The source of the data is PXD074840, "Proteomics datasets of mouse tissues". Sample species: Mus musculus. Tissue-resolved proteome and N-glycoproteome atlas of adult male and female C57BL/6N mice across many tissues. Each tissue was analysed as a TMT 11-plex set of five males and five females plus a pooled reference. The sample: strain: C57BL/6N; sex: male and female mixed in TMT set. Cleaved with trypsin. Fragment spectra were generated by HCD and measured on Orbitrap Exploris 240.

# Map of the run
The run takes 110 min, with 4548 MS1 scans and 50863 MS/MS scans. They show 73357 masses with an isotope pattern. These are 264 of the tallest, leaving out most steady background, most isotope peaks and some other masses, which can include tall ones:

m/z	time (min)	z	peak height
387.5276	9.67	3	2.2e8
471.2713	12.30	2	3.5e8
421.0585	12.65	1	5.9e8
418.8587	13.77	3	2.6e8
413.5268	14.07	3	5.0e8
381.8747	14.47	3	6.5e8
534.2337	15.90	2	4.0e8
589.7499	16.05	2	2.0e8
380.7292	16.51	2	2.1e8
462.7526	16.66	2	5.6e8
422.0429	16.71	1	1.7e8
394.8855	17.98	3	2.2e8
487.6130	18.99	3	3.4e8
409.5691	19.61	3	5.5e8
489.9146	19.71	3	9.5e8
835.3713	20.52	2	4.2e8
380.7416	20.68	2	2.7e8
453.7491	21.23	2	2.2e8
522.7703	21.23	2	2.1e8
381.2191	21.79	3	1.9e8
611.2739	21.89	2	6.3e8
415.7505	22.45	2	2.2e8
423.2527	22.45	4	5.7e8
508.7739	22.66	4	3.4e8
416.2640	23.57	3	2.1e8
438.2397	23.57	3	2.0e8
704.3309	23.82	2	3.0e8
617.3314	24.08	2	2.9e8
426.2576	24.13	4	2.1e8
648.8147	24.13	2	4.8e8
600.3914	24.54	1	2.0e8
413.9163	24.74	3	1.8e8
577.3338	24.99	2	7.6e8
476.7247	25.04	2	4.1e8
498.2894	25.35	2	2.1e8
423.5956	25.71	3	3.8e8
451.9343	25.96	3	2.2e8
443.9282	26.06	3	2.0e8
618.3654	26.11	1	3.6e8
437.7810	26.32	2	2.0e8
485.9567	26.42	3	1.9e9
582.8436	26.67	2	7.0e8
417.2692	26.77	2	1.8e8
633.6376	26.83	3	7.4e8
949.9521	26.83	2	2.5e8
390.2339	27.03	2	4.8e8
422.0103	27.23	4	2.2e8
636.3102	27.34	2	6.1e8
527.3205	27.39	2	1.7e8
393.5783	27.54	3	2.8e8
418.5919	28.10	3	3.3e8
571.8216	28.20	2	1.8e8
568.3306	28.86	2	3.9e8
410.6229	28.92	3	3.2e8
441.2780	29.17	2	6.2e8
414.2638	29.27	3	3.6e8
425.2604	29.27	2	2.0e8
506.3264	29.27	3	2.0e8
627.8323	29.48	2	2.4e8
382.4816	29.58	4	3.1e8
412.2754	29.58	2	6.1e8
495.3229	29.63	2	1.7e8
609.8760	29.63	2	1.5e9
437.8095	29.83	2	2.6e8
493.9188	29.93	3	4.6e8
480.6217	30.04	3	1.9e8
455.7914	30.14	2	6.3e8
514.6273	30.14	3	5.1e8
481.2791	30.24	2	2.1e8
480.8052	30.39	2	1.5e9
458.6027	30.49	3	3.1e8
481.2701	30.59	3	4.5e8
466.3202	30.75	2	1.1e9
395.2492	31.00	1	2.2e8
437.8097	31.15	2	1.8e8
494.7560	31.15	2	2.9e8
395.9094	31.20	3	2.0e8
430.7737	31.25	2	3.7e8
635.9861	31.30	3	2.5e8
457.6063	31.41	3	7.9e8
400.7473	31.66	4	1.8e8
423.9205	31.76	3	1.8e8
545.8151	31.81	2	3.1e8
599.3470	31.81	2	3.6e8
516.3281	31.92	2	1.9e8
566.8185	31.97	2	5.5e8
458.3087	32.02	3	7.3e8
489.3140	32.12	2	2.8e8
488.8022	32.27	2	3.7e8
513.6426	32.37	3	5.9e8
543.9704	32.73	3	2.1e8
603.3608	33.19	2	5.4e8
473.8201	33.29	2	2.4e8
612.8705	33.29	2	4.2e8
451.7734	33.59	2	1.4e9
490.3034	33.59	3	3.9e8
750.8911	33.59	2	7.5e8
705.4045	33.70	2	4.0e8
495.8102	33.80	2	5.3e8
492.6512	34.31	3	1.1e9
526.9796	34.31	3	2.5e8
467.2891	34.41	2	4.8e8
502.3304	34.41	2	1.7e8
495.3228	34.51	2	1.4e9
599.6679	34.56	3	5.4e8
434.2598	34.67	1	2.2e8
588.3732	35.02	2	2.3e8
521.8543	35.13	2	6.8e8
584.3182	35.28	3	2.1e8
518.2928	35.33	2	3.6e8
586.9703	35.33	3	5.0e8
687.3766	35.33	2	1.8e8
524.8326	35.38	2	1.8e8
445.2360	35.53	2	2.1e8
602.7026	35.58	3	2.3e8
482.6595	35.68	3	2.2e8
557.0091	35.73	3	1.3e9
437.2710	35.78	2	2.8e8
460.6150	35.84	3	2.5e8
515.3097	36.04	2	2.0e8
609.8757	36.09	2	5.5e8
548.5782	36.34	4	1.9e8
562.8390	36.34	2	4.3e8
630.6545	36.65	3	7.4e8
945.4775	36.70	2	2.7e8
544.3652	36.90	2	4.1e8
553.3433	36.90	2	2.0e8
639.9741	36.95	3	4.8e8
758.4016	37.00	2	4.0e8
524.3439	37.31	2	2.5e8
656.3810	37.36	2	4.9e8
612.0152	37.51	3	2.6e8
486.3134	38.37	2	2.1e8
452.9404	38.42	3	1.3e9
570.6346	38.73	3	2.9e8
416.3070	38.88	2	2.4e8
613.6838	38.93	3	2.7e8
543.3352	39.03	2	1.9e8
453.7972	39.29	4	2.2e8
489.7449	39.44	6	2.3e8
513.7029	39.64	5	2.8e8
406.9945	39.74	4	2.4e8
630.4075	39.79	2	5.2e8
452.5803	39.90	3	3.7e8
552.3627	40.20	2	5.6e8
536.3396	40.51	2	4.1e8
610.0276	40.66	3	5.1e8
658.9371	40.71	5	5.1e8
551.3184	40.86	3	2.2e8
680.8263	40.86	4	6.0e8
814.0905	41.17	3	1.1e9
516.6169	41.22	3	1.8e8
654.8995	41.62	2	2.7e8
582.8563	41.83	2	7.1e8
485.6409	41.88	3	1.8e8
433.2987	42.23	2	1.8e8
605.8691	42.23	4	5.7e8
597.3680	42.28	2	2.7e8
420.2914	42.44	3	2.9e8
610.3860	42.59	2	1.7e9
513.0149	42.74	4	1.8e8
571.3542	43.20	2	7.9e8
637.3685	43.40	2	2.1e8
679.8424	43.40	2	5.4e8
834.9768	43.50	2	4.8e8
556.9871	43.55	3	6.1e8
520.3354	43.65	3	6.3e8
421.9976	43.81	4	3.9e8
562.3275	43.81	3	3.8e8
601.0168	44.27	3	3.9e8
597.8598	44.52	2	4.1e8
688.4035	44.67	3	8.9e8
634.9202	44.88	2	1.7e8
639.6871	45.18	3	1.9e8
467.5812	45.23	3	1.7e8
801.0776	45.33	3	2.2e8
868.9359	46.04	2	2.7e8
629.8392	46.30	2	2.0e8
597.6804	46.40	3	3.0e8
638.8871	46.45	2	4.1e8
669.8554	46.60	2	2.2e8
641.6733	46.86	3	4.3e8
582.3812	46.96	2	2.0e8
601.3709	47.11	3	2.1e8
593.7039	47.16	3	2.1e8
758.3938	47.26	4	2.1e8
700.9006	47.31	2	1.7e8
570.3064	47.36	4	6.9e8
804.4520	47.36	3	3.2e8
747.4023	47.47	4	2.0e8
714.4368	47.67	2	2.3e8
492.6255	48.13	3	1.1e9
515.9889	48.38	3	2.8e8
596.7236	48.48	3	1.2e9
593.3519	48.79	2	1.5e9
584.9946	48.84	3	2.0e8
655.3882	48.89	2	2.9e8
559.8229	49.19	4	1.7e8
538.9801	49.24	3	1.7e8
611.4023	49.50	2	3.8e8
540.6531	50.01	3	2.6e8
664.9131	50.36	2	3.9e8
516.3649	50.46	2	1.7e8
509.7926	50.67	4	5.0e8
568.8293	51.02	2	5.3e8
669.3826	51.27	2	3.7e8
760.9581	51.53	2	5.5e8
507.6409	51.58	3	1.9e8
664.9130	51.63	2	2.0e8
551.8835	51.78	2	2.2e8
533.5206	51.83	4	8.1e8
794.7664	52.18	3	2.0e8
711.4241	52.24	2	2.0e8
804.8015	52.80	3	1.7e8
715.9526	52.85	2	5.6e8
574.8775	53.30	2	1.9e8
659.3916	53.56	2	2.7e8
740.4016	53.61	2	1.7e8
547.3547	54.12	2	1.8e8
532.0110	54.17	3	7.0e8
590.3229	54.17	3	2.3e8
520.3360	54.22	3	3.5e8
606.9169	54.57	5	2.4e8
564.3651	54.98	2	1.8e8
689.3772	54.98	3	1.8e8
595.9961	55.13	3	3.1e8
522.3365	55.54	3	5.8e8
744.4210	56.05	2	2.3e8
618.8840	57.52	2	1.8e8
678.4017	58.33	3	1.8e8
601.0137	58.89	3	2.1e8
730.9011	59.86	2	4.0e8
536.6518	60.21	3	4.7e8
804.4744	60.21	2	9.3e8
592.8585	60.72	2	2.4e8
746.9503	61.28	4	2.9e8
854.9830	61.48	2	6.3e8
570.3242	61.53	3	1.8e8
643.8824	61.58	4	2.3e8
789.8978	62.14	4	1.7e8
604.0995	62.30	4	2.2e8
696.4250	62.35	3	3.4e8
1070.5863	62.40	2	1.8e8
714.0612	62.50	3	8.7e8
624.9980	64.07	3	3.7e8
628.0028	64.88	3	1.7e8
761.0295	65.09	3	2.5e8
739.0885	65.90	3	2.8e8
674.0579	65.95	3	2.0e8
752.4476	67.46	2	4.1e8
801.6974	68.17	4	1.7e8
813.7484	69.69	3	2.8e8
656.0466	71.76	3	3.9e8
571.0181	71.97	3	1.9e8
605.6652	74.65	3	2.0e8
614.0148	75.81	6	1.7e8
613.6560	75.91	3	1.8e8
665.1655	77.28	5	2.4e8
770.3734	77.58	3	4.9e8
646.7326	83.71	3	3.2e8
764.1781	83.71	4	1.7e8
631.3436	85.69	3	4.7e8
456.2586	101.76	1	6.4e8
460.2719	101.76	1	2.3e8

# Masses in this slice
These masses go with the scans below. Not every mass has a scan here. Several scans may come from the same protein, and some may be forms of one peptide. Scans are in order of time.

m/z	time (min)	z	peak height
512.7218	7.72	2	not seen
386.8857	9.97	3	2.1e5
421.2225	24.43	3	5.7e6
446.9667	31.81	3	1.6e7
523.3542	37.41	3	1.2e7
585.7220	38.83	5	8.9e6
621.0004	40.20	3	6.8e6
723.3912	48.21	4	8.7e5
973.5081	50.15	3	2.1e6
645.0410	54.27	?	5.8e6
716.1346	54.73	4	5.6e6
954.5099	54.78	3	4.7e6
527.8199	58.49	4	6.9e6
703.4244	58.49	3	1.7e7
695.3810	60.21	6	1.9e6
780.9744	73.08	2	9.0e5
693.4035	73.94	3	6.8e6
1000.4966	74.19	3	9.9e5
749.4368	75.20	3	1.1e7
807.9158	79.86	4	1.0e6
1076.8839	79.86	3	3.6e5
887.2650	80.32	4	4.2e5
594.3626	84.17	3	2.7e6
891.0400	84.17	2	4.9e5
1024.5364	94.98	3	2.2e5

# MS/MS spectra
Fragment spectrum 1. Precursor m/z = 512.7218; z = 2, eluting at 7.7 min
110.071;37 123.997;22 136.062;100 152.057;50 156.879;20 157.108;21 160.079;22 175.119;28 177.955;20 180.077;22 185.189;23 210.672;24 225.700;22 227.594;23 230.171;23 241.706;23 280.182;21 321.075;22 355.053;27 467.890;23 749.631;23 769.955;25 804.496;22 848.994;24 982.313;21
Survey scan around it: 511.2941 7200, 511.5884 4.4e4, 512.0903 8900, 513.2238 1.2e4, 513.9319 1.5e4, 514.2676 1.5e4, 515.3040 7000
Fragment ions: none made
Peptide candidates: unknown

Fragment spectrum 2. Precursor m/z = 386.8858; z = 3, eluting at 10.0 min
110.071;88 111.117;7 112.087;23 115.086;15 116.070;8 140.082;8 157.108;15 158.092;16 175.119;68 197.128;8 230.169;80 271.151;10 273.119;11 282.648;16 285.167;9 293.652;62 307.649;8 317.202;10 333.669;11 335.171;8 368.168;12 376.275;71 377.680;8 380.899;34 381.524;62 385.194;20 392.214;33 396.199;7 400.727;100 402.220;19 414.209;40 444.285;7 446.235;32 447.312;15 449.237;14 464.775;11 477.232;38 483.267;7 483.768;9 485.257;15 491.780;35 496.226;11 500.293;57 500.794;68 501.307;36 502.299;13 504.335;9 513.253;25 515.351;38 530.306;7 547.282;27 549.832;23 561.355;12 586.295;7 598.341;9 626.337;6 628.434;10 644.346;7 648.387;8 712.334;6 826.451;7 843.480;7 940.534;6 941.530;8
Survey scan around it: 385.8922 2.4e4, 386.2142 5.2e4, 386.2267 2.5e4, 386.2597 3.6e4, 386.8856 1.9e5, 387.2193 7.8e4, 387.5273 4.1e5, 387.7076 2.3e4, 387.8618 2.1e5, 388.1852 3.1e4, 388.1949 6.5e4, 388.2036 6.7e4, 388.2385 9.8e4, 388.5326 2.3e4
Fragment ions:
y1 376.28
y2 447.31
y3 504.34
y4 561.36
y5 648.39
b3 285.17
b4 414.21
b8 712.33
b4-18 396.20
Imm-R-17 112.09
tag ion 230.17
Peptide candidates:
* RGAEPSGGAK(tmt)	strong
From: Trimeric intracellular cation channel type B (Tmem38b, Q9DAV9)

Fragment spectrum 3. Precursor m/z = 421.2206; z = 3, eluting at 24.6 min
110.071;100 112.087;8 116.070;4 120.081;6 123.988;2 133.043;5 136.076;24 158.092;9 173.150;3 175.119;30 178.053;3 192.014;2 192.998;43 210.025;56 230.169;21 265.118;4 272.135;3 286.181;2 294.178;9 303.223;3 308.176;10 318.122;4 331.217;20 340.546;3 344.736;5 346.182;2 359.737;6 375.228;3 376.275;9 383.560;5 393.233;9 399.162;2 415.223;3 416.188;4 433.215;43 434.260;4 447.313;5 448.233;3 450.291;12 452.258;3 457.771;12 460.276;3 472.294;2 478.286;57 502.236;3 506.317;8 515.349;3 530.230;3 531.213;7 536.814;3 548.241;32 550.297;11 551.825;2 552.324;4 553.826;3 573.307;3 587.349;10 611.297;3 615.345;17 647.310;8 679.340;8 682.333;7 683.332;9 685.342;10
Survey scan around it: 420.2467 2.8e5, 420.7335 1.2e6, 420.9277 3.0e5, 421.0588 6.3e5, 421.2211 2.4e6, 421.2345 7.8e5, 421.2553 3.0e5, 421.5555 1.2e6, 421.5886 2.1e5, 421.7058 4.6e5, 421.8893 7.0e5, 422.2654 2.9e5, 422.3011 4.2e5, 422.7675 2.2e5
Fragment ions:
y1 175.12
y3 346.18
y4 433.22
y5 548.24
y6 647.31
b1 331.22
b2 478.29
b3 615.35
b3(2+) 308.18
b5(2+) 415.22
y1-17 158.09
y2-17 272.14
y4-17 416.19
y5-18 530.23
y5-17 531.21
b2-18 460.28
a1 303.22
a2 450.29
a3 587.35
Imm-H 110.07
Imm-R-17 112.09
Imm-F 120.08
tag ion 230.17
Peptide candidates:
* (tmt)-TFHVN(deam)SGNR	very strong
From: Pregnancy zone protein (Pzp, Q61838)

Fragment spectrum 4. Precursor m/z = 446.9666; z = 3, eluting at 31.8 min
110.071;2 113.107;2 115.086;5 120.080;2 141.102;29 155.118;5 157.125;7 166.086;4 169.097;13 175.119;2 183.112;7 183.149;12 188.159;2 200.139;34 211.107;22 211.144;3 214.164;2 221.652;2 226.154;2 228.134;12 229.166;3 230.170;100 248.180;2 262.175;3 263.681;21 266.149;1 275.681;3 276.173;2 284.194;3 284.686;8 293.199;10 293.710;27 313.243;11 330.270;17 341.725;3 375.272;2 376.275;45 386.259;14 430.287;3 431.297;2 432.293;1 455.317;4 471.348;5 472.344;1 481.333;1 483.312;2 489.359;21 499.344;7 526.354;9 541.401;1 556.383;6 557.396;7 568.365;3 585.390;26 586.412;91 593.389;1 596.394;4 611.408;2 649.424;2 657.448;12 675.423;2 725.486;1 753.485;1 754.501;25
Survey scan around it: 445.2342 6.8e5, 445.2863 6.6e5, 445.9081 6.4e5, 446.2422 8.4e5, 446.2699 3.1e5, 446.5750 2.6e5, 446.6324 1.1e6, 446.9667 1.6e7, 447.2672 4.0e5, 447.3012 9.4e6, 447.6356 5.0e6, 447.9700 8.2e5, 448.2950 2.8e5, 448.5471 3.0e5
Fragment ions:
y1 376.28
y2 489.36
y3 586.41
y3(2+) 293.71
y4 657.45
y5 754.50
y6(2+) 556.38
b2 228.13
b3 585.39
b3(2+) 293.20
b4(2+) 341.73
b5 753.49
y2-18 471.35
b2-17 211.11
b3-17 568.37
b3-18(2+) 284.19
b3-17(2+) 284.69
a2 200.14
a3 557.40
a5 725.49
int PA-28 141.10
int PA 169.10
int PI-28 183.15
int PI 211.14
int PAP 266.15
int K(tmt)P 455.32
int K(tmt)PA 526.35
tag ion 230.17
Peptide candidates:
* NLK(tmt)PAPIK(tmt)	very strong
From: Pregnancy zone protein (Pzp, Q61838)

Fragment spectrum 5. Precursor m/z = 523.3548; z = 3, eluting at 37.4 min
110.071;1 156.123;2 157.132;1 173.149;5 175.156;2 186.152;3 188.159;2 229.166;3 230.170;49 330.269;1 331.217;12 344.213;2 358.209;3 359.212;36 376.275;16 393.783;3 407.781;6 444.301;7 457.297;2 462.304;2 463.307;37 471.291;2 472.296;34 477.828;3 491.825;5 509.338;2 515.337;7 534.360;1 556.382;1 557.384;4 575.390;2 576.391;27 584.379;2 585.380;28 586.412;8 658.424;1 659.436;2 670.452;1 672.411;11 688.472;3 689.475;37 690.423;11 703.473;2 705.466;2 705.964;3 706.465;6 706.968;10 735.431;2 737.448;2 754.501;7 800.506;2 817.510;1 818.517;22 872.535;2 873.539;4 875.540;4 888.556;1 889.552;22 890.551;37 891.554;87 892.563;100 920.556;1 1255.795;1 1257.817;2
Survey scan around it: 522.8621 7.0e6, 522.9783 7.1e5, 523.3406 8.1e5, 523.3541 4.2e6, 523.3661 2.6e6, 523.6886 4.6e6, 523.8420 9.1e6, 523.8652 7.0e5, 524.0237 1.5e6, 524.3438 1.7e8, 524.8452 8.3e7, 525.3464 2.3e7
Against scan 4, the neutral mass is about 229.16 Da heavier. Recurring here: scan 4's y1, y3, y5 and y6(2+). Shifted by that mass, divided by the ion's charge: that scan's b2 to 457.30, b3(2+) to 407.78.
Fragment ions:
y1 376.28
y3 586.41
y5 754.50
y6(2+) 556.38
b1 344.21
b2 457.30
b3(2+) 407.78
b5(2+) 491.83
tag ion 230.17
Peptide candidates:
* (tmt)-NLK(tmt)PAPIK(tmt)	strong
From: Pregnancy zone protein (Pzp, Q61838)

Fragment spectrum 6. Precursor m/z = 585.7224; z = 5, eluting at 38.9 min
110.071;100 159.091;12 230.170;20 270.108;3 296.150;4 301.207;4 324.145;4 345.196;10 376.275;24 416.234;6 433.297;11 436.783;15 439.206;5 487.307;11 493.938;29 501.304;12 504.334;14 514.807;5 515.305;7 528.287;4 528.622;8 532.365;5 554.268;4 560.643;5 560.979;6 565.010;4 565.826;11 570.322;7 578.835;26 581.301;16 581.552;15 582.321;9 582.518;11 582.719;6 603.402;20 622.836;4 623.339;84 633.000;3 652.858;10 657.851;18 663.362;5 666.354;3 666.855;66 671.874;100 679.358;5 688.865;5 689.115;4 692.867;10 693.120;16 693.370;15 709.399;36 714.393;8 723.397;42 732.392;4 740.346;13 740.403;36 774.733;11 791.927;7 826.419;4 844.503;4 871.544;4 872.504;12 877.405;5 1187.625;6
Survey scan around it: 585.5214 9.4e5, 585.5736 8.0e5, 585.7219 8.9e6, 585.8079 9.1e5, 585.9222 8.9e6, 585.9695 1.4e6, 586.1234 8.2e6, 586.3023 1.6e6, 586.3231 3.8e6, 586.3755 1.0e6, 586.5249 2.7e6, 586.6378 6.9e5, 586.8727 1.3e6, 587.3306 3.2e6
Fragment ions:
y1 376.28
y2 504.33
y3 603.40
y6 872.50
y7(2+) 514.81
y8(2+) 578.84
y9(2+) 671.87
y10(2+) 740.40
y10(3+) 493.94
y12(3+) 560.64
b1 345.20
b2 416.23
b3 515.31
b4(2+) 436.78
b5(2+) 501.30
b6(2+) 565.83
b7(2+) 623.34
b8(2+) 666.86
b9(2+) 723.40
b10(2+) 791.93
b10(3+) 528.29
b12(3+) 633.00
b16(3+) 774.73
y8-17(2+) 570.32
y9-17(2+) 663.36
b8-18(2+) 657.85
b9-18(2+) 714.39
a3 487.31
p-17(5+) 582.32
int PGD 270.11
int HW-28 296.15
int HW 324.15
Imm-H 110.07
Imm-W 159.09
tag ion 230.17
b10(3+) M+1 528.62
y12(3+) M+1 560.98
p-17(5+) M+1 582.52
p-17(5+) M+2 582.72
Peptide candidates:
* (tmt)-DAVK(tmt)EEDSLHWQRPGDVQK(tmt)	very strong
From: Pregnancy zone protein (Pzp, Q61838)

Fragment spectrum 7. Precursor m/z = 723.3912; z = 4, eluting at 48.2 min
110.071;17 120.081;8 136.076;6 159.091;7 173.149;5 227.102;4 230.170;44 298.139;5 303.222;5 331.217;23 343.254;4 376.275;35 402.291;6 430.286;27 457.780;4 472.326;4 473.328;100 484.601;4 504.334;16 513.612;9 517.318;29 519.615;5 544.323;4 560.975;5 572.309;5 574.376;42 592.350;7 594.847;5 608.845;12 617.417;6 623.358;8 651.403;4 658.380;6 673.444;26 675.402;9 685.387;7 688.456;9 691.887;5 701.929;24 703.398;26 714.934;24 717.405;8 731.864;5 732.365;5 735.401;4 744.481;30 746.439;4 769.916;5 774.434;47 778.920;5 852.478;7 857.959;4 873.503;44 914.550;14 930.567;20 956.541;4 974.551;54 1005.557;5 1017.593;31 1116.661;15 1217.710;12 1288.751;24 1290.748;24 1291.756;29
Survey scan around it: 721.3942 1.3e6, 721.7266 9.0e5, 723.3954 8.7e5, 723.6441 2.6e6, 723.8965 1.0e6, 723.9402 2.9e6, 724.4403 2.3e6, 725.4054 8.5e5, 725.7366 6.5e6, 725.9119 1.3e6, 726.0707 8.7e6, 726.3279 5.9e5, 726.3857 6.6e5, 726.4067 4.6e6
Fragment ions:
y1 376.28
y2 504.33
y3 617.42
y4 688.46
y6 914.55
y6(2+) 457.78
b7(2+) 623.36
b8(2+) 691.89
b9(2+) 735.40
b10(2+) 778.92
b10(3+) 519.62
b10-18(2+) 769.92
Imm-H 110.07
Imm-Y 136.08
Imm-W 159.09
tag ion 230.17
Peptide candidates:
* (tmt)-AEK(tmt)ELESHSSWYAPEALQK(tmt)	strong
From: Stromal interaction molecule 1 (Stim1, P70302)
Apparently also in the isolation window: (tmt)-TVSWAVTPK(tmt) (2+, m/z 723.94): b2 430.29, y2 473.33, b3 517.32, y3 574.38, y4 673.44, b4 703.40, y5 744.48, b5 774.43, b6 873.50, b7 974.55, y7 1017.59, y8 1116.66

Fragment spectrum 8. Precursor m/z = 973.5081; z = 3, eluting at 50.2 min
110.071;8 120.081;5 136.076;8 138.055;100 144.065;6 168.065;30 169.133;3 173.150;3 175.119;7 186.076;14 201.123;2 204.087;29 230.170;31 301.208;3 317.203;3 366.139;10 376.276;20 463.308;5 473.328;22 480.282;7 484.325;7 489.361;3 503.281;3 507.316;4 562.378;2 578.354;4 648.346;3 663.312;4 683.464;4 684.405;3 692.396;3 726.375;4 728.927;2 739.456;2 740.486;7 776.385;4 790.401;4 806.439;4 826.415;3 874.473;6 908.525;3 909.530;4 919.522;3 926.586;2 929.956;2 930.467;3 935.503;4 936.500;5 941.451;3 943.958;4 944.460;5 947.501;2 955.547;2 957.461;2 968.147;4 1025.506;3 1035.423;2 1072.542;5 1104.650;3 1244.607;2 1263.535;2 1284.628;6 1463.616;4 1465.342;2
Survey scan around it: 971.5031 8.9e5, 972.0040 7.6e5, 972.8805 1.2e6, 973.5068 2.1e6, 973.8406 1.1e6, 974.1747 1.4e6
Fragment ions:
y1 376.28
y2 507.32
y3 578.35
y4 692.40
y5 806.44
y6 919.52
b4(2+) 480.28
b8(2+) 726.38
b9(2+) 790.40
b12(2+) 943.96
Imm-F 120.08
Imm-Y 136.08
tag ion 230.17
b12(2+) M+1 944.46
Peptide candidates:
* (tmt)-QK(tmt)EN(deam)GC(cam)FQQSGYLLNNAMK(tmt)	moderate
* (tmt)-Q(deam)K(tmt)ENGC(cam)FQQSGYLLNNAMK(tmt)	very weak
The site of the modification is ambiguous.
From: Pregnancy zone protein (Pzp, Q61838)

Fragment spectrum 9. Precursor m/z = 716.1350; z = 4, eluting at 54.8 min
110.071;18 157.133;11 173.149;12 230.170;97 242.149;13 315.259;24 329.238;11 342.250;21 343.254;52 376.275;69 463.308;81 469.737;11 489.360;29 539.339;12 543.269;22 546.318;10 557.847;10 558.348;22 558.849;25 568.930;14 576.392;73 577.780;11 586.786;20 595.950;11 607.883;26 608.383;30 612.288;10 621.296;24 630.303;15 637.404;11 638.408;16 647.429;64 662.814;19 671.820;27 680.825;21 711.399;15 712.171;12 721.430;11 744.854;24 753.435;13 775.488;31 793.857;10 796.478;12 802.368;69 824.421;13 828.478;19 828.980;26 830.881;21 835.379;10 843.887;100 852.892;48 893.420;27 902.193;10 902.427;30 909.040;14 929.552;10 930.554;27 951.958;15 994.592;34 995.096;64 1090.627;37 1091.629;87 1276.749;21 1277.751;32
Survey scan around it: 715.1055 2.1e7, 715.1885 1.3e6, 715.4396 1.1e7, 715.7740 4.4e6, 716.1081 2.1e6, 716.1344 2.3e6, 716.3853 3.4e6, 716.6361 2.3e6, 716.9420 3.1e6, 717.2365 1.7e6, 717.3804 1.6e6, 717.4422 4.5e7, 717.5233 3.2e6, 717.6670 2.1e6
Fragment ions:
y1 376.28
y2 463.31
y3 576.39
y4 647.43
y5 775.49
b5 824.42
b7(2+) 469.74
b8(2+) 543.27
b9(2+) 586.79
b10(2+) 630.30
b11(2+) 680.83
b12(2+) 744.85
b13(2+) 802.37
b14(2+) 852.89
b15(2+) 902.43
b16(2+) 951.96
b9-18(2+) 577.78
b10-18(2+) 621.30
b11-18(2+) 671.82
b13-17(2+) 793.86
b14-18(2+) 843.89
b15-18(2+) 893.42
int LQ 242.15
Imm-H 110.07
tag ion 230.17
Peptide candidates:
* (tmt)-QQNSHGGFSSTQDTVVALQALSK(tmt)	very strong
From: Pregnancy zone protein (Pzp, Q61838)

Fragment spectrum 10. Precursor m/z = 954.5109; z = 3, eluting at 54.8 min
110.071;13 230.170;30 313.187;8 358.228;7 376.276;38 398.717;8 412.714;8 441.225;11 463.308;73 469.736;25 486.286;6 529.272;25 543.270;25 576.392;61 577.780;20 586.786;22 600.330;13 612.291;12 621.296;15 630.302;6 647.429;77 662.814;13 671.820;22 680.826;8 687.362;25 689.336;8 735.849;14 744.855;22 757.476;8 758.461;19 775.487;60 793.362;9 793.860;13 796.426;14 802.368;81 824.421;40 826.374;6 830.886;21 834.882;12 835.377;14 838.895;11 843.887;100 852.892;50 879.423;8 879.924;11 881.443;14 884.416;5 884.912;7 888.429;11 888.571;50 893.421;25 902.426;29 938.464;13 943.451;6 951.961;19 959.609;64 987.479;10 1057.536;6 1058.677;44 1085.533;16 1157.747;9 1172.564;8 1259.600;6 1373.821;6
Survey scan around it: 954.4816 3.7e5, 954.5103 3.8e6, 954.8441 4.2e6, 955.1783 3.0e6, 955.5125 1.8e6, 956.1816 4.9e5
The same neutral mass as scan 9, at another charge and at about the same time. Recurring here: that scan's b14(2+), b15(2+), b16(2+), y1, y2, y3, y4 and y5.
Fragment ions:
y1 376.28
y2 463.31
y3 576.39
y4 647.43
y5 775.49
y6 888.57
y7 959.61
y8 1058.68
y9 1157.75
y11 1373.82
b1 358.23
b2 486.29
b3 600.33
b4 687.36
b5 824.42
b5(2+) 412.71
b6 881.44
b6(2+) 441.23
b7 938.46
b7(2+) 469.74
b8 1085.53
b8(2+) 543.27
b9 1172.56
b9(2+) 586.79
b10 1259.60
b10(2+) 630.30
b11(2+) 680.83
b12(2+) 744.86
b13(2+) 802.37
b14(2+) 852.89
b15(2+) 902.43
b16(2+) 951.96
b17(2+) 987.48
y5-18 757.48
y5-17 758.46
b9-18(2+) 577.78
b10-18(2+) 621.30
b11-18(2+) 671.82
b12-18(2+) 735.85
b13-18(2+) 793.36
b13-17(2+) 793.86
b14-18(2+) 843.89
b15-18(2+) 893.42
b16-17(2+) 943.45
a5 796.43
a8 1057.54
int ALQ 313.19
Imm-H 110.07
tag ion 230.17
Peptide candidates:
* (tmt)-QQNSHGGFSSTQDTVVALQALSK(tmt)	very strong
From: Pregnancy zone protein (Pzp, Q61838)

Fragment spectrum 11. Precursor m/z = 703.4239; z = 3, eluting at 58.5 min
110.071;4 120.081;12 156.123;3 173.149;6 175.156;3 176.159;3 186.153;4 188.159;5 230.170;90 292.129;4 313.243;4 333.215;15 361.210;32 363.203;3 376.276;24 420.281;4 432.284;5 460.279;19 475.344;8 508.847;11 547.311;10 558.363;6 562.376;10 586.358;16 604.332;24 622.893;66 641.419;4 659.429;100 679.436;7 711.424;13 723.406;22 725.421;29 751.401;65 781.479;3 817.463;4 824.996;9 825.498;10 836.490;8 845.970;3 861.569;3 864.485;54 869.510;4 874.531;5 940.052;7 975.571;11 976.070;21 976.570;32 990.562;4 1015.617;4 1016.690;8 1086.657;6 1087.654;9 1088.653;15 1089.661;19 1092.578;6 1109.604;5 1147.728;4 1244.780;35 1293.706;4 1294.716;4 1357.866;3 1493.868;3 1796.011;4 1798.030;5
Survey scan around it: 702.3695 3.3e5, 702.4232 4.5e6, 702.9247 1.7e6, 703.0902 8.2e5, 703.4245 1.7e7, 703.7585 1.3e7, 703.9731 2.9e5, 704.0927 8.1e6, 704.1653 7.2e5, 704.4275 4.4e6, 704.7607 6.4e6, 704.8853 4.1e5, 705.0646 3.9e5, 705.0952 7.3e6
Fragment ions:
y1 376.28
y2 475.34
y3 562.38
y4 659.43
y5 1016.69
y5(2+) 508.85
y6 1147.73
y7 1244.78
y7(2+) 622.89
y8 1357.87
y8(2+) 679.44
y10(2+) 781.48
y11(2+) 825.00
y12(2+) 874.53
b1 361.21
b2 460.28
b3 547.31
b4 604.33
b5 751.40
b6 864.49
b8 1092.58
b9(2+) 725.42
b11(2+) 817.46
y4-18 641.42
a1 333.22
a2 432.28
a5 723.41
a6 836.49
int SGF 292.13
int PMK(tmt) 586.36
int PMK(tmt)PSV 869.51
Imm-F 120.08
tag ion 230.17
y11(2+) M+1 825.50
Peptide candidates:
* (tmt)-MVSGFIPMK(tmt)PSVK(tmt)	very strong
From: Pregnancy zone protein (Pzp, Q61838)

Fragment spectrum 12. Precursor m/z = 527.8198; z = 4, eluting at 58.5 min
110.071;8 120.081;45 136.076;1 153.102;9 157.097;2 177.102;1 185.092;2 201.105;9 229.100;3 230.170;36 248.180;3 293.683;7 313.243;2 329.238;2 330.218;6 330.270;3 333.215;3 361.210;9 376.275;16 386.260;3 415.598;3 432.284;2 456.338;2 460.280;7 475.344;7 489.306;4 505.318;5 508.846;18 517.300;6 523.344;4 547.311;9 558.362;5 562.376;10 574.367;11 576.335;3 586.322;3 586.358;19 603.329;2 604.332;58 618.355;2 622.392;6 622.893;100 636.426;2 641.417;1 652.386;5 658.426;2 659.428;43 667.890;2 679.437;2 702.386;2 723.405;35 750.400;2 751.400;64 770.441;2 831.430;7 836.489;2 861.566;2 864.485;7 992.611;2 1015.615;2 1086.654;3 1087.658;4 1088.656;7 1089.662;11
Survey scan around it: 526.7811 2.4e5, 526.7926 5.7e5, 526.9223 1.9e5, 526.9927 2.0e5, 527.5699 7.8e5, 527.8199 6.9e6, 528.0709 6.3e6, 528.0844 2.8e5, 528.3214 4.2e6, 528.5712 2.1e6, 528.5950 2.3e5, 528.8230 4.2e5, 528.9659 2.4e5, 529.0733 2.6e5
Same neutral mass as scan 11, at another charge and at about the same time. Shared peaks include scan 11's b6, y1, y2, y3, y4, y5(2+), y7(2+) and y8(2+).
Fragment ions:
y1 376.28
y2 475.34
y3 562.38
y4 659.43
y4(2+) 330.22
y5(2+) 508.85
y6(2+) 574.37
y7(2+) 622.89
y7(3+) 415.60
y8(2+) 679.44
b1 361.21
b2 460.28
b3 547.31
b4 604.33
b5 751.40
b6 864.49
y4-18 641.42
b4-18 586.32
a1 333.22
a2 432.28
a4 576.34
a5 723.41
a6 836.49
int PS-28 157.10
int PS 185.09
int PM-28 201.11
int PM 229.10
int MK(tmt) 489.31
int PMK(tmt) 586.36
int PMK(tmt)PS 770.44
Imm-F 120.08
tag ion 230.17
Peptide candidates:
* (tmt)-MVSGFIPMK(tmt)PSVK(tmt)	very strong
From: Pregnancy zone protein (Pzp, Q61838)

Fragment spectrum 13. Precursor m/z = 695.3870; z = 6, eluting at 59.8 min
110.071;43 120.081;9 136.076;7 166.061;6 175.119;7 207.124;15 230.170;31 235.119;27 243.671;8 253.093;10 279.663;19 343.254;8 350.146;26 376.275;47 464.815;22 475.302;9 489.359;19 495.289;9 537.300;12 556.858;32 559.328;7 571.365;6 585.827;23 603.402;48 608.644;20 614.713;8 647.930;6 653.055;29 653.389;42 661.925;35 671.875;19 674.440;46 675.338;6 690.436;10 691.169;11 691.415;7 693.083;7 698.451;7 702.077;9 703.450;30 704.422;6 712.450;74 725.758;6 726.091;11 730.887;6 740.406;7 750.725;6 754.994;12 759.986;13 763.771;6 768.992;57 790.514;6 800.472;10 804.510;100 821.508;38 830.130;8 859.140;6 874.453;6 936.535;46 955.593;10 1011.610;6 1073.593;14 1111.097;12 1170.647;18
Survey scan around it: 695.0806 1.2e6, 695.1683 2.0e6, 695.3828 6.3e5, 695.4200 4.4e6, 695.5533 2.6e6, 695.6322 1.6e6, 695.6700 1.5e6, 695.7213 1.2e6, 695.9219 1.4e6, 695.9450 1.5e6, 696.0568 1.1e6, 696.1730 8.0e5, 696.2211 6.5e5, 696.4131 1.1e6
Against scan 6, the neutral mass is about 1242.70 Da heavier. Shared peaks include scan 6's y1, y3, y9(2+) and y10(2+).
Fragment ions:
y1 376.28
y3 603.40
y9(2+) 671.88
y10(2+) 740.41
b3 559.33
b16(3+) 830.13
b17(3+) 859.14
Imm-H 110.07
tag ion 230.17
Peptide candidates:
* (tmt)-SELLESLNK(tmt)DAVK(tmt)EEDSLHWQRPGDVQK(tmt)	strong
From: Pregnancy zone protein (Pzp, Q61838)

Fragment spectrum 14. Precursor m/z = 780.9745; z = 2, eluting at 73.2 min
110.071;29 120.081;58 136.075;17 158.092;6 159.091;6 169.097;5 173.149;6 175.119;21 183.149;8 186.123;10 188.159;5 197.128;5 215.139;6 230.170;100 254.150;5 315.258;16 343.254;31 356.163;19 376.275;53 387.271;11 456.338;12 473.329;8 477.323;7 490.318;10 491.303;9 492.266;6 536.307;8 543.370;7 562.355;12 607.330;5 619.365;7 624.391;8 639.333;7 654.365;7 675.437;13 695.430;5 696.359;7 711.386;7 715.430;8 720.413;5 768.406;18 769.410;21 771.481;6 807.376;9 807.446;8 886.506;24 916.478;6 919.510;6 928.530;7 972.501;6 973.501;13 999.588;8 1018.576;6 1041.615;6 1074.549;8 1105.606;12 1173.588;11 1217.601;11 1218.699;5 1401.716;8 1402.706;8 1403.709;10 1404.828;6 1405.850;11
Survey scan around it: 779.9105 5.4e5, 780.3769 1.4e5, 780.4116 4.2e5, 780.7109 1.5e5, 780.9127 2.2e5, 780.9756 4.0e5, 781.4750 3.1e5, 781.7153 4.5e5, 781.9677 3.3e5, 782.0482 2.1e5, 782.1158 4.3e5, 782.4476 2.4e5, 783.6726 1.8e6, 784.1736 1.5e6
Fragment ions:
y1 376.28
y2 562.36
y3 675.44
y5 919.51
y6 1018.58
y7 1105.61
y8 1218.70
b1 343.25
b2 456.34
b3 543.37
b5 771.48
b6 886.51
b7 999.59
a1 315.26
Imm-W 159.09
tag ion 230.17
Peptide candidates:
* (tmt)-LISVEDLWK(tmt)	very strong
From: Stromal interaction molecule 1 (Stim1, P70302)

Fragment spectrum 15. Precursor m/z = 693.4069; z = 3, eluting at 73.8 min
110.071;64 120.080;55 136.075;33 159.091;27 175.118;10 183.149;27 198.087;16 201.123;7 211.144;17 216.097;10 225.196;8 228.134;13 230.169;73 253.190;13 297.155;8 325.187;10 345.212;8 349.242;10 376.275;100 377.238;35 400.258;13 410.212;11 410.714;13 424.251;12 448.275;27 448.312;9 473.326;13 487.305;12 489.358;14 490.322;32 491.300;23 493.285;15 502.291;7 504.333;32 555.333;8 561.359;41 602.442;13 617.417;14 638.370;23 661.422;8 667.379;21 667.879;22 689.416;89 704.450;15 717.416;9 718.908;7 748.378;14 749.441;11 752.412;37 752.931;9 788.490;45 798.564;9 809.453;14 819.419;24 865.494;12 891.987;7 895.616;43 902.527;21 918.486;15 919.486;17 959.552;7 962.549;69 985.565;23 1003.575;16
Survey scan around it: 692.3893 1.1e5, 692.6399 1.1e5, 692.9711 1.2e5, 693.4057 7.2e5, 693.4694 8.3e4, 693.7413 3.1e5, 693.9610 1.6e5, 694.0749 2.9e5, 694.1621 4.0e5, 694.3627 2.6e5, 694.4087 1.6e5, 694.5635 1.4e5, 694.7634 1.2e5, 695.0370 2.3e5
Fragment ions:
y1 376.28
y2 491.30
y3 638.37
y4 752.41
y5 865.49
y6 962.55
b1 377.24
b2 448.28
b3 561.36
b4 689.42
b5 788.49
b6 902.53
b7 1003.58
y5-18(2+) 424.25
b7-18 985.57
a1 349.24
a4 661.42
int LP-28 183.15
int NT-18 198.09
int LP 211.14
int NT 216.10
int QV 228.13
int PLN 325.19
Imm-F 120.08
tag ion 230.17
Peptide candidates:
* (tmt)-FALQVNTLPLNFDK(tmt)	very strong
From: Pregnancy zone protein (Pzp, Q61838)

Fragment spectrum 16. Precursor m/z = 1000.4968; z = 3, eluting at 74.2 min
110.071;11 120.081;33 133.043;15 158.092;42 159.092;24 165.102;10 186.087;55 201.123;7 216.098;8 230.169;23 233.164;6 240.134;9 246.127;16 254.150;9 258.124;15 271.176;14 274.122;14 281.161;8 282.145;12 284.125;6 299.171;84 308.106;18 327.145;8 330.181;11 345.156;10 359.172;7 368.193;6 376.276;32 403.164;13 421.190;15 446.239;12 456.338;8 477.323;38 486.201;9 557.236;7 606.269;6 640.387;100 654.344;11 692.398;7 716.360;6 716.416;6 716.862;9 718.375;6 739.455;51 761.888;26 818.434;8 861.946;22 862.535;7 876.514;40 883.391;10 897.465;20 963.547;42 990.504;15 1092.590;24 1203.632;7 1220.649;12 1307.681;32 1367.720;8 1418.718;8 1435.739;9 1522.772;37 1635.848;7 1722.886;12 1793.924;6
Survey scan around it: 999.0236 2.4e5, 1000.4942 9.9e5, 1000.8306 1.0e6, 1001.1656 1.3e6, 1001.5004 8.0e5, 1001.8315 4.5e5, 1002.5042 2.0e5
Fragment ions:
y1 376.28
y2 477.32
y3 640.39
y4 739.46
y5 876.51
y6 963.55
y7 1092.59
y8 1220.65
y9 1307.68
y9(2+) 654.34
y10 1435.74
y10(2+) 718.38
y11 1522.77
y11(2+) 761.89
y12 1635.85
y12(2+) 818.43
y13 1722.89
y13(2+) 861.95
y14 1793.92
y14(2+) 897.47
y15(2+) 990.50
b2 186.09
b3 299.17
b4 446.24
b5 606.27
y8-17 1203.63
y10-17 1418.72
b3-18 281.16
b3-17 282.15
a2 158.09
a3 271.18
int SI 201.12
int SQ 216.10
int C(cam)L-28 246.13
int AW 258.12
int C(cam)L 274.12
int FC(cam) 308.11
int WAS-18 327.15
int WAS 345.16
int TAW 359.17
int C(cam)LE 403.16
int LFC(cam) 421.19
Imm-H 110.07
Imm-F 120.08
Imm-C(cam) 133.04
Imm-W 159.09
tag ion 230.17
Peptide candidates:
* NALFC(cam)LETAWASISQSQESHVYTK(tmt)	very strong
From: Pregnancy zone protein (Pzp, Q61838)

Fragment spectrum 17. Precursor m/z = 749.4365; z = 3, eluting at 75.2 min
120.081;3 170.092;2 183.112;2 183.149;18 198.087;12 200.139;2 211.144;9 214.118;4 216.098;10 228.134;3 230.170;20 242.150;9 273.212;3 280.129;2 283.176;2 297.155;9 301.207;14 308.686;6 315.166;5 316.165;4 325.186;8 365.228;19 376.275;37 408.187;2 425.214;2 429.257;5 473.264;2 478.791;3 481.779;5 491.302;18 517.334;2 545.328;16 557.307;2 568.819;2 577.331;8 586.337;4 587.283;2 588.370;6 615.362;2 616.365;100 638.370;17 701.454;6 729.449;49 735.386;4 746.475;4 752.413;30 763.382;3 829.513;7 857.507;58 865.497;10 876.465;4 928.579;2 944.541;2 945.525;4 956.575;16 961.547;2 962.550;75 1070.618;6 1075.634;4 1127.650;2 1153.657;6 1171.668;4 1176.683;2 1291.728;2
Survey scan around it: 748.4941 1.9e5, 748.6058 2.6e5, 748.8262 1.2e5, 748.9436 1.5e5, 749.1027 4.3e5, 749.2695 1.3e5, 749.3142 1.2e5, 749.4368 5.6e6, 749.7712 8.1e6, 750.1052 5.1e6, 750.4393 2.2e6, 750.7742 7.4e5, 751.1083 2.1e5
Compared with scan 15, the neutral mass is about 168.09 Da heavier. Shared peaks include that scan's y1, y2, y3, y4, y5 and y6. Shifted by that mass: that scan's b1 to 545.33 (b3 here), b2 to 616.37 (b4 here), b3 to 729.45 (b5 here), b4 to 857.51 (b6 here), b5 to 956.58 (b7 here).
Fragment ions:
y1 376.28
y2 491.30
y3 638.37
y4 752.41
y5 865.50
y6 962.55
y6(2+) 481.78
y7 1075.63
y8 1176.68
b1 301.21
b3 545.33
b4 616.37
b5 729.45
b6 857.51
b7 956.58
b8 1070.62
b9 1171.67
y4-17 735.39
y6-18 944.54
y6-17 945.53
y6-17(2+) 473.26
b9-18 1153.66
a1 273.21
a3 517.33
a4 588.37
a5 701.45
a6 829.51
a7 928.58
int LP-28 183.15
int NT-18 198.09
int QV-28 200.14
int LP 211.14
int VN 214.12
int NT 216.10
int QV 228.13
int LQ 242.15
int VNT-18 297.16
int VNT 315.17
int PFA 316.17
int PLN 325.19
int PFALQ 557.31
int PLNFD 587.28
Imm-F 120.08
tag ion 230.17
Peptide candidates:
* (tmt)-APFALQVNTLPLNFDK(tmt)	very strong
From: Pregnancy zone protein (Pzp, Q61838)

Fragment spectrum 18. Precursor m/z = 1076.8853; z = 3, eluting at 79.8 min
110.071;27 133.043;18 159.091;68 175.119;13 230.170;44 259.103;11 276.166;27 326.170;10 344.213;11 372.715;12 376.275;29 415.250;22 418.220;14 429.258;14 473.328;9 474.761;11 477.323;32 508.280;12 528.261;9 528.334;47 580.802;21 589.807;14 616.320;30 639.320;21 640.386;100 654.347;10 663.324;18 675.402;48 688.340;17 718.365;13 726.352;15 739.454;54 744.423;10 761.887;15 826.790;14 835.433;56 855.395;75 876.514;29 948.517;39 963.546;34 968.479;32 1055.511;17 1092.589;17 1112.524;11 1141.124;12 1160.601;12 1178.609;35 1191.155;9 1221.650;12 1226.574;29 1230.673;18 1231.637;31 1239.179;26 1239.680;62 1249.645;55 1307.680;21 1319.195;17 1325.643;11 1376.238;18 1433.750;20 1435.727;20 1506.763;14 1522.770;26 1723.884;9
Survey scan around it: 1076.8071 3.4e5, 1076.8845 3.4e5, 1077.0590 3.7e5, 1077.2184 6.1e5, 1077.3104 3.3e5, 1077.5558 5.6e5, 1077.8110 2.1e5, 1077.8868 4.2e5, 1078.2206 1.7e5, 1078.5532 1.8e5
Against scan 16, this peptide measures about 229.17 Da heavier. Shared peaks include that scan's y5, y6, y7, y9, y9(2+), y10(2+), y11 and y11(2+). Shifted by that mass: that scan's b2 to 415.25, b3 to 528.33, b4 to 675.40, b5 to 835.43.
Fragment ions:
y1 376.28
y2 477.32
y3 640.39
y4 739.45
y5 876.51
y6 963.55
y7 1092.59
y9 1307.68
y9(2+) 654.35
y10(2+) 718.37
y11 1522.77
y11(2+) 761.89
b1 344.21
b2 415.25
b3 528.33
b4 675.40
b5 835.43
b6 948.52
b8 1178.61
b9 1249.65
b10 1435.73
b11 1506.76
b8-18 1160.60
b9-18 1231.64
a9 1221.65
Imm-H 110.07
Imm-C(cam) 133.04
Imm-W 159.09
tag ion 230.17
Peptide candidates:
* (tmt)-NALFC(cam)LETAWASISQSQESHVYTK(tmt)	very strong
From: Pregnancy zone protein (Pzp, Q61838)

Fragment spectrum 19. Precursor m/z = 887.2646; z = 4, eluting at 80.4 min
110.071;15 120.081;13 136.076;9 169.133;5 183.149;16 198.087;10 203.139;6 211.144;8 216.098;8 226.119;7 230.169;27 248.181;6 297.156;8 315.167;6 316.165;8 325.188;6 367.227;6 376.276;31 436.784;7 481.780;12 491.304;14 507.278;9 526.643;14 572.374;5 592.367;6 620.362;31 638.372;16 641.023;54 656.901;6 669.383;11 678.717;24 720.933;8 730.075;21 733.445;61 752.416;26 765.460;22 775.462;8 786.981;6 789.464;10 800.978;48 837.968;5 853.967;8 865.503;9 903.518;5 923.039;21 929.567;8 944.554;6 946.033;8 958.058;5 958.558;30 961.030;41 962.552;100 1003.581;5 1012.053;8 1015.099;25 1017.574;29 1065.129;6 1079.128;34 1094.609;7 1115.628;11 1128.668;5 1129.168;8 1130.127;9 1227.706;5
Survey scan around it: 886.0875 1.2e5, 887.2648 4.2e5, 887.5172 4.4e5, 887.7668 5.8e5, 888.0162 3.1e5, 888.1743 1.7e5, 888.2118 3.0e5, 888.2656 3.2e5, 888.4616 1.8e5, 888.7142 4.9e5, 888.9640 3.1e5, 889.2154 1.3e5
Compared with scan 17, the neutral mass is about 1299.74 Da heavier. The peaks in common include scan 17's y1, y2, y3, y4, y5, y6 and y6(2+).
Fragment ions:
y1 376.28
y2 491.30
y3 638.37
y4 752.42
y5 865.50
y6 962.55
y6(2+) 481.78
b2 507.28
b3 620.36
b4 733.45
b6 929.57
b8 1115.63
b10(2+) 765.46
b11(2+) 800.98
b13(2+) 923.04
b14(2+) 958.56
b15(2+) 1015.10
b16(2+) 1079.13
b17(2+) 1128.67
b19-17(2+) 1227.71
a3 592.37
int LP-28 183.15
int NT-18 198.09
int LP 211.14
int NT 216.10
int VNT-18 297.16
int VNT 315.17
int APF 316.17
int PLN 325.19
Imm-F 120.08
Imm-Y 136.08
tag ion 230.17
b17(2+) M+1 1129.17
Peptide candidates:
* (tmt)-YNILPVADGK(tmt)APFALQVNTLPLNFDK(tmt)	very strong
From: Pregnancy zone protein (Pzp, Q61838)

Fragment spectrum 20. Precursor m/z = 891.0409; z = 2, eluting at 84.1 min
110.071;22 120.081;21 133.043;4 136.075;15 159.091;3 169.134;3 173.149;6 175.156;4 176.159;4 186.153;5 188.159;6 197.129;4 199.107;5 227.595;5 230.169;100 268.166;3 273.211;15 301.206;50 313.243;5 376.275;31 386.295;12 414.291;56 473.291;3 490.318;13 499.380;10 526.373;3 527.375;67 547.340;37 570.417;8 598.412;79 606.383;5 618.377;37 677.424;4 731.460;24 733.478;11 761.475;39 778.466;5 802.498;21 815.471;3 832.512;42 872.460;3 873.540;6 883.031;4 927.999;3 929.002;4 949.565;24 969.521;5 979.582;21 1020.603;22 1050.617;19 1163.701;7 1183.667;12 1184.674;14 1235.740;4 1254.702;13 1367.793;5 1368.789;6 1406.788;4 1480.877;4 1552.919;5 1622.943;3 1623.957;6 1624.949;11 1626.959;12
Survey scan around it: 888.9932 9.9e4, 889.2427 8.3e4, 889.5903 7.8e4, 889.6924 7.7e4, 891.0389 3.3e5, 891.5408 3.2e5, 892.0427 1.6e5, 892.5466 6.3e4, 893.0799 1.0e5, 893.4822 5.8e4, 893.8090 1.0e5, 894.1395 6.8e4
Fragment ions:
y1 376.28
y2 490.32
y3 547.34
y4 618.38
y5 731.46
y6 802.50
y7 949.57
y8 1020.60
y9 1183.67
y10 1254.70
y11 1367.79
y12 1480.88
b1 301.21
b2 414.29
b3 527.38
b4 598.41
b5 761.48
b6 832.51
b7 979.58
b8 1050.62
b9 1163.70
y2-17 473.29
a1 273.21
a2 386.30
a3 499.38
a4 570.42
a5 733.48
Imm-F 120.08
Imm-Y 136.08
tag ion 230.17
y9 M+1 1184.67
y11 M+1 1368.79
Peptide candidates:
* (tmt)-ALLAYAFALAGNK(tmt)	very strong
From: Pregnancy zone protein (Pzp, Q61838)

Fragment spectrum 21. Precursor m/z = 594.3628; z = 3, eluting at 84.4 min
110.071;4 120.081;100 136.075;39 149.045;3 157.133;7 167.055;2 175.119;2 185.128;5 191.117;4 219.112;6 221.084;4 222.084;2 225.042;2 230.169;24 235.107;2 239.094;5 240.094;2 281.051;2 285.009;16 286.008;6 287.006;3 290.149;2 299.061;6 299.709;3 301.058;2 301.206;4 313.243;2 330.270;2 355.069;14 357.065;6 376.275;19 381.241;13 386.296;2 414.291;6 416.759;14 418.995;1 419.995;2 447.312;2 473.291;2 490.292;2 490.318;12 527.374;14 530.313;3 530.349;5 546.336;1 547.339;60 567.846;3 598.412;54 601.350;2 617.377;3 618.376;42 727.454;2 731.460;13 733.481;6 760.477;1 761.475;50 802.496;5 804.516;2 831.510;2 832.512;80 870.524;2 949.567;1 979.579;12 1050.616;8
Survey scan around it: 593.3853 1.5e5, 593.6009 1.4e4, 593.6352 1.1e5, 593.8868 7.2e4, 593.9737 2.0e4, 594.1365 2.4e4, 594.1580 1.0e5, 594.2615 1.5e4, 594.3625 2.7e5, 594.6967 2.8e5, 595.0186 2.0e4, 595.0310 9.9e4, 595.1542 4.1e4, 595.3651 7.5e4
The same neutral mass as scan 20, in a different charge state and at about the same time. The peaks in common include scan 20's b8, y1, y2, y3, y4, y5, y6 and y7.
Fragment ions:
y1 376.28
y2 490.32
y3 547.34
y4 618.38
y5 731.46
y6 802.50
y7 949.57
b1 301.21
b2 414.29
b3 527.37
b4 598.41
b5 761.48
b6 832.51
b7 979.58
b8 1050.62
y2-17 473.29
y3-17 530.31
y4-17 601.35
a2 386.30
a5 733.48
a6 804.52
int LA-28 157.13
int LA 185.13
int AF-28 191.12
int AF 219.11
int AY 235.11
int AFA 290.15
Imm-F 120.08
Imm-Y 136.08
tag ion 230.17
Peptide candidates:
* (tmt)-ALLAYAFALAGNK(tmt)	very strong
From: Pregnancy zone protein (Pzp, Q61838)

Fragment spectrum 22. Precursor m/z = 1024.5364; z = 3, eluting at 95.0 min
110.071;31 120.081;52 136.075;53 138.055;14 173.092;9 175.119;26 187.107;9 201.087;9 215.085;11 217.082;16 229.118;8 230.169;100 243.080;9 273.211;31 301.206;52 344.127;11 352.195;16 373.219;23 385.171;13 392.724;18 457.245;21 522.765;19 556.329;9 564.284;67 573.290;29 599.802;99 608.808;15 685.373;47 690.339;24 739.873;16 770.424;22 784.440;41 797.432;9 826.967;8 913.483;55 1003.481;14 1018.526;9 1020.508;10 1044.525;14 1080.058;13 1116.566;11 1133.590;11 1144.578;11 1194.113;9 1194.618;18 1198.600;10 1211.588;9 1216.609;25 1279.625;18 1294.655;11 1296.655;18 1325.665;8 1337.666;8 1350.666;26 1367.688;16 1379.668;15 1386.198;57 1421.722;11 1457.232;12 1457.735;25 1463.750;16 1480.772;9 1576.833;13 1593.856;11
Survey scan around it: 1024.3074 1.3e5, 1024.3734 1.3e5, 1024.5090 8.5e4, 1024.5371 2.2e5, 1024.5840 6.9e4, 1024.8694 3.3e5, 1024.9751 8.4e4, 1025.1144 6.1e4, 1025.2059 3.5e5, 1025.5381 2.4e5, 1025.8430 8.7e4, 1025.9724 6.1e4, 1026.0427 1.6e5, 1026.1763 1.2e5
Fragment ions:
y1 175.12
y3 373.22
y6(2+) 352.20
y9 1020.51
y10 1133.59
y11 1296.66
y12 1367.69
y13 1480.77
y14 1593.86
y14(2+) 797.43
y19(2+) 1080.06
y20(2+) 1144.58
y21(2+) 1194.11
y24(2+) 1337.67
y25(2+) 1386.20
b1 301.21
b4 556.33
b5 685.37
b6 784.44
b7 913.48
b8 1044.53
b10 1216.61
b11 1379.67
y9-17 1003.48
y10-17 1116.57
y11-17 1279.63
y12-17 1350.67
y13-17 1463.75
y14-17 1576.83
b10-18 1198.60
a1 273.21
p-18(3+) 1018.53
int TA 173.09
int AE 201.09
int SE 217.08
int EV 229.12
int PSAE 385.17
Imm-Y 136.08
tag ion 230.17
y21(2+) M+1 1194.62
Peptide candidates:
* (tmt)-APSAEVEMTAYVLLAYLTSESSRPTR	very strong
From: Pregnancy zone protein (Pzp, Q61838)

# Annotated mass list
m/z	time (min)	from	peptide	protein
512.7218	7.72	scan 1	no label	-
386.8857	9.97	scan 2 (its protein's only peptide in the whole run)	RGAEPSGGAK(tmt)	Tmem38b (rests on one peptide)
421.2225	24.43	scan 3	(tmt)-TFHVN(deam)SGNR	Pzp
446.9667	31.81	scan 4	NLK(tmt)PAPIK(tmt)	Pzp
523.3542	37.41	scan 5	(tmt)-NLK(tmt)PAPIK(tmt)	Pzp
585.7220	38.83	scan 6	(tmt)-DAVK(tmt)EEDSLHWQRPGDVQK(tmt)	Pzp
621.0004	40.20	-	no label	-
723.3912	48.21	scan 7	(tmt)-AEK(tmt)ELESHSSWYAPEALQK(tmt)	Stim1
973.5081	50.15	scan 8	(tmt)-QK(tmt)EN(deam)GC(cam)FQQSGYLLNNAMK(tmt) (site uncertain)	Pzp
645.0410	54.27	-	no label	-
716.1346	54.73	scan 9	(tmt)-QQNSHGGFSSTQDTVVALQALSK(tmt)	Pzp
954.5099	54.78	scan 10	(tmt)-QQNSHGGFSSTQDTVVALQALSK(tmt)	Pzp
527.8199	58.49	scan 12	(tmt)-MVSGFIPMK(tmt)PSVK(tmt)	Pzp
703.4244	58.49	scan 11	(tmt)-MVSGFIPMK(tmt)PSVK(tmt)	Pzp
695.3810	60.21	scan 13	(tmt)-SELLESLNK(tmt)DAVK(tmt)EEDSLHWQRPGDVQK(tmt)	Pzp
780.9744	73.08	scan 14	(tmt)-LISVEDLWK(tmt)	Stim1
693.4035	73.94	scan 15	(tmt)-FALQVNTLPLNFDK(tmt)	Pzp
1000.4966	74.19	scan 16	NALFC(cam)LETAWASISQSQESHVYTK(tmt)	Pzp
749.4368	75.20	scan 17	(tmt)-APFALQVNTLPLNFDK(tmt)	Pzp
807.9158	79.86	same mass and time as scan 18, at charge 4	(tmt)-NALFC(cam)LETAWASISQSQESHVYTK(tmt)	Pzp
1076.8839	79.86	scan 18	(tmt)-NALFC(cam)LETAWASISQSQESHVYTK(tmt)	Pzp
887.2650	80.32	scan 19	(tmt)-YNILPVADGK(tmt)APFALQVNTLPLNFDK(tmt)	Pzp
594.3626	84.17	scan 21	(tmt)-ALLAYAFALAGNK(tmt)	Pzp
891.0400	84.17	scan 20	(tmt)-ALLAYAFALAGNK(tmt)	Pzp
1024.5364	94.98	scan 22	(tmt)-APSAEVEMTAYVLLAYLTSESSRPTR	Pzp

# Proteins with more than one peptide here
- Scans 3, 4, 5, 6, 8, 9, 10, 11, 12, 13, 15, 16, 17, 18, 19, 20, 21 and 22: 13 peptides of Pregnancy zone protein (Pzp, Q61838). These scans cover residues 1087-1105, 1136-1172, 1176-1203, 1214-1239, 1259-1281, 1307-1315, 1348-1373, 1404-1416 and 1460-1467 of its 1495 residues.
- Scans 7 and 14: 2 peptides of Stromal interaction molecule 1 (Stim1, P70302). These scans cover residues 114-122 and 331-349 of its 685 residues.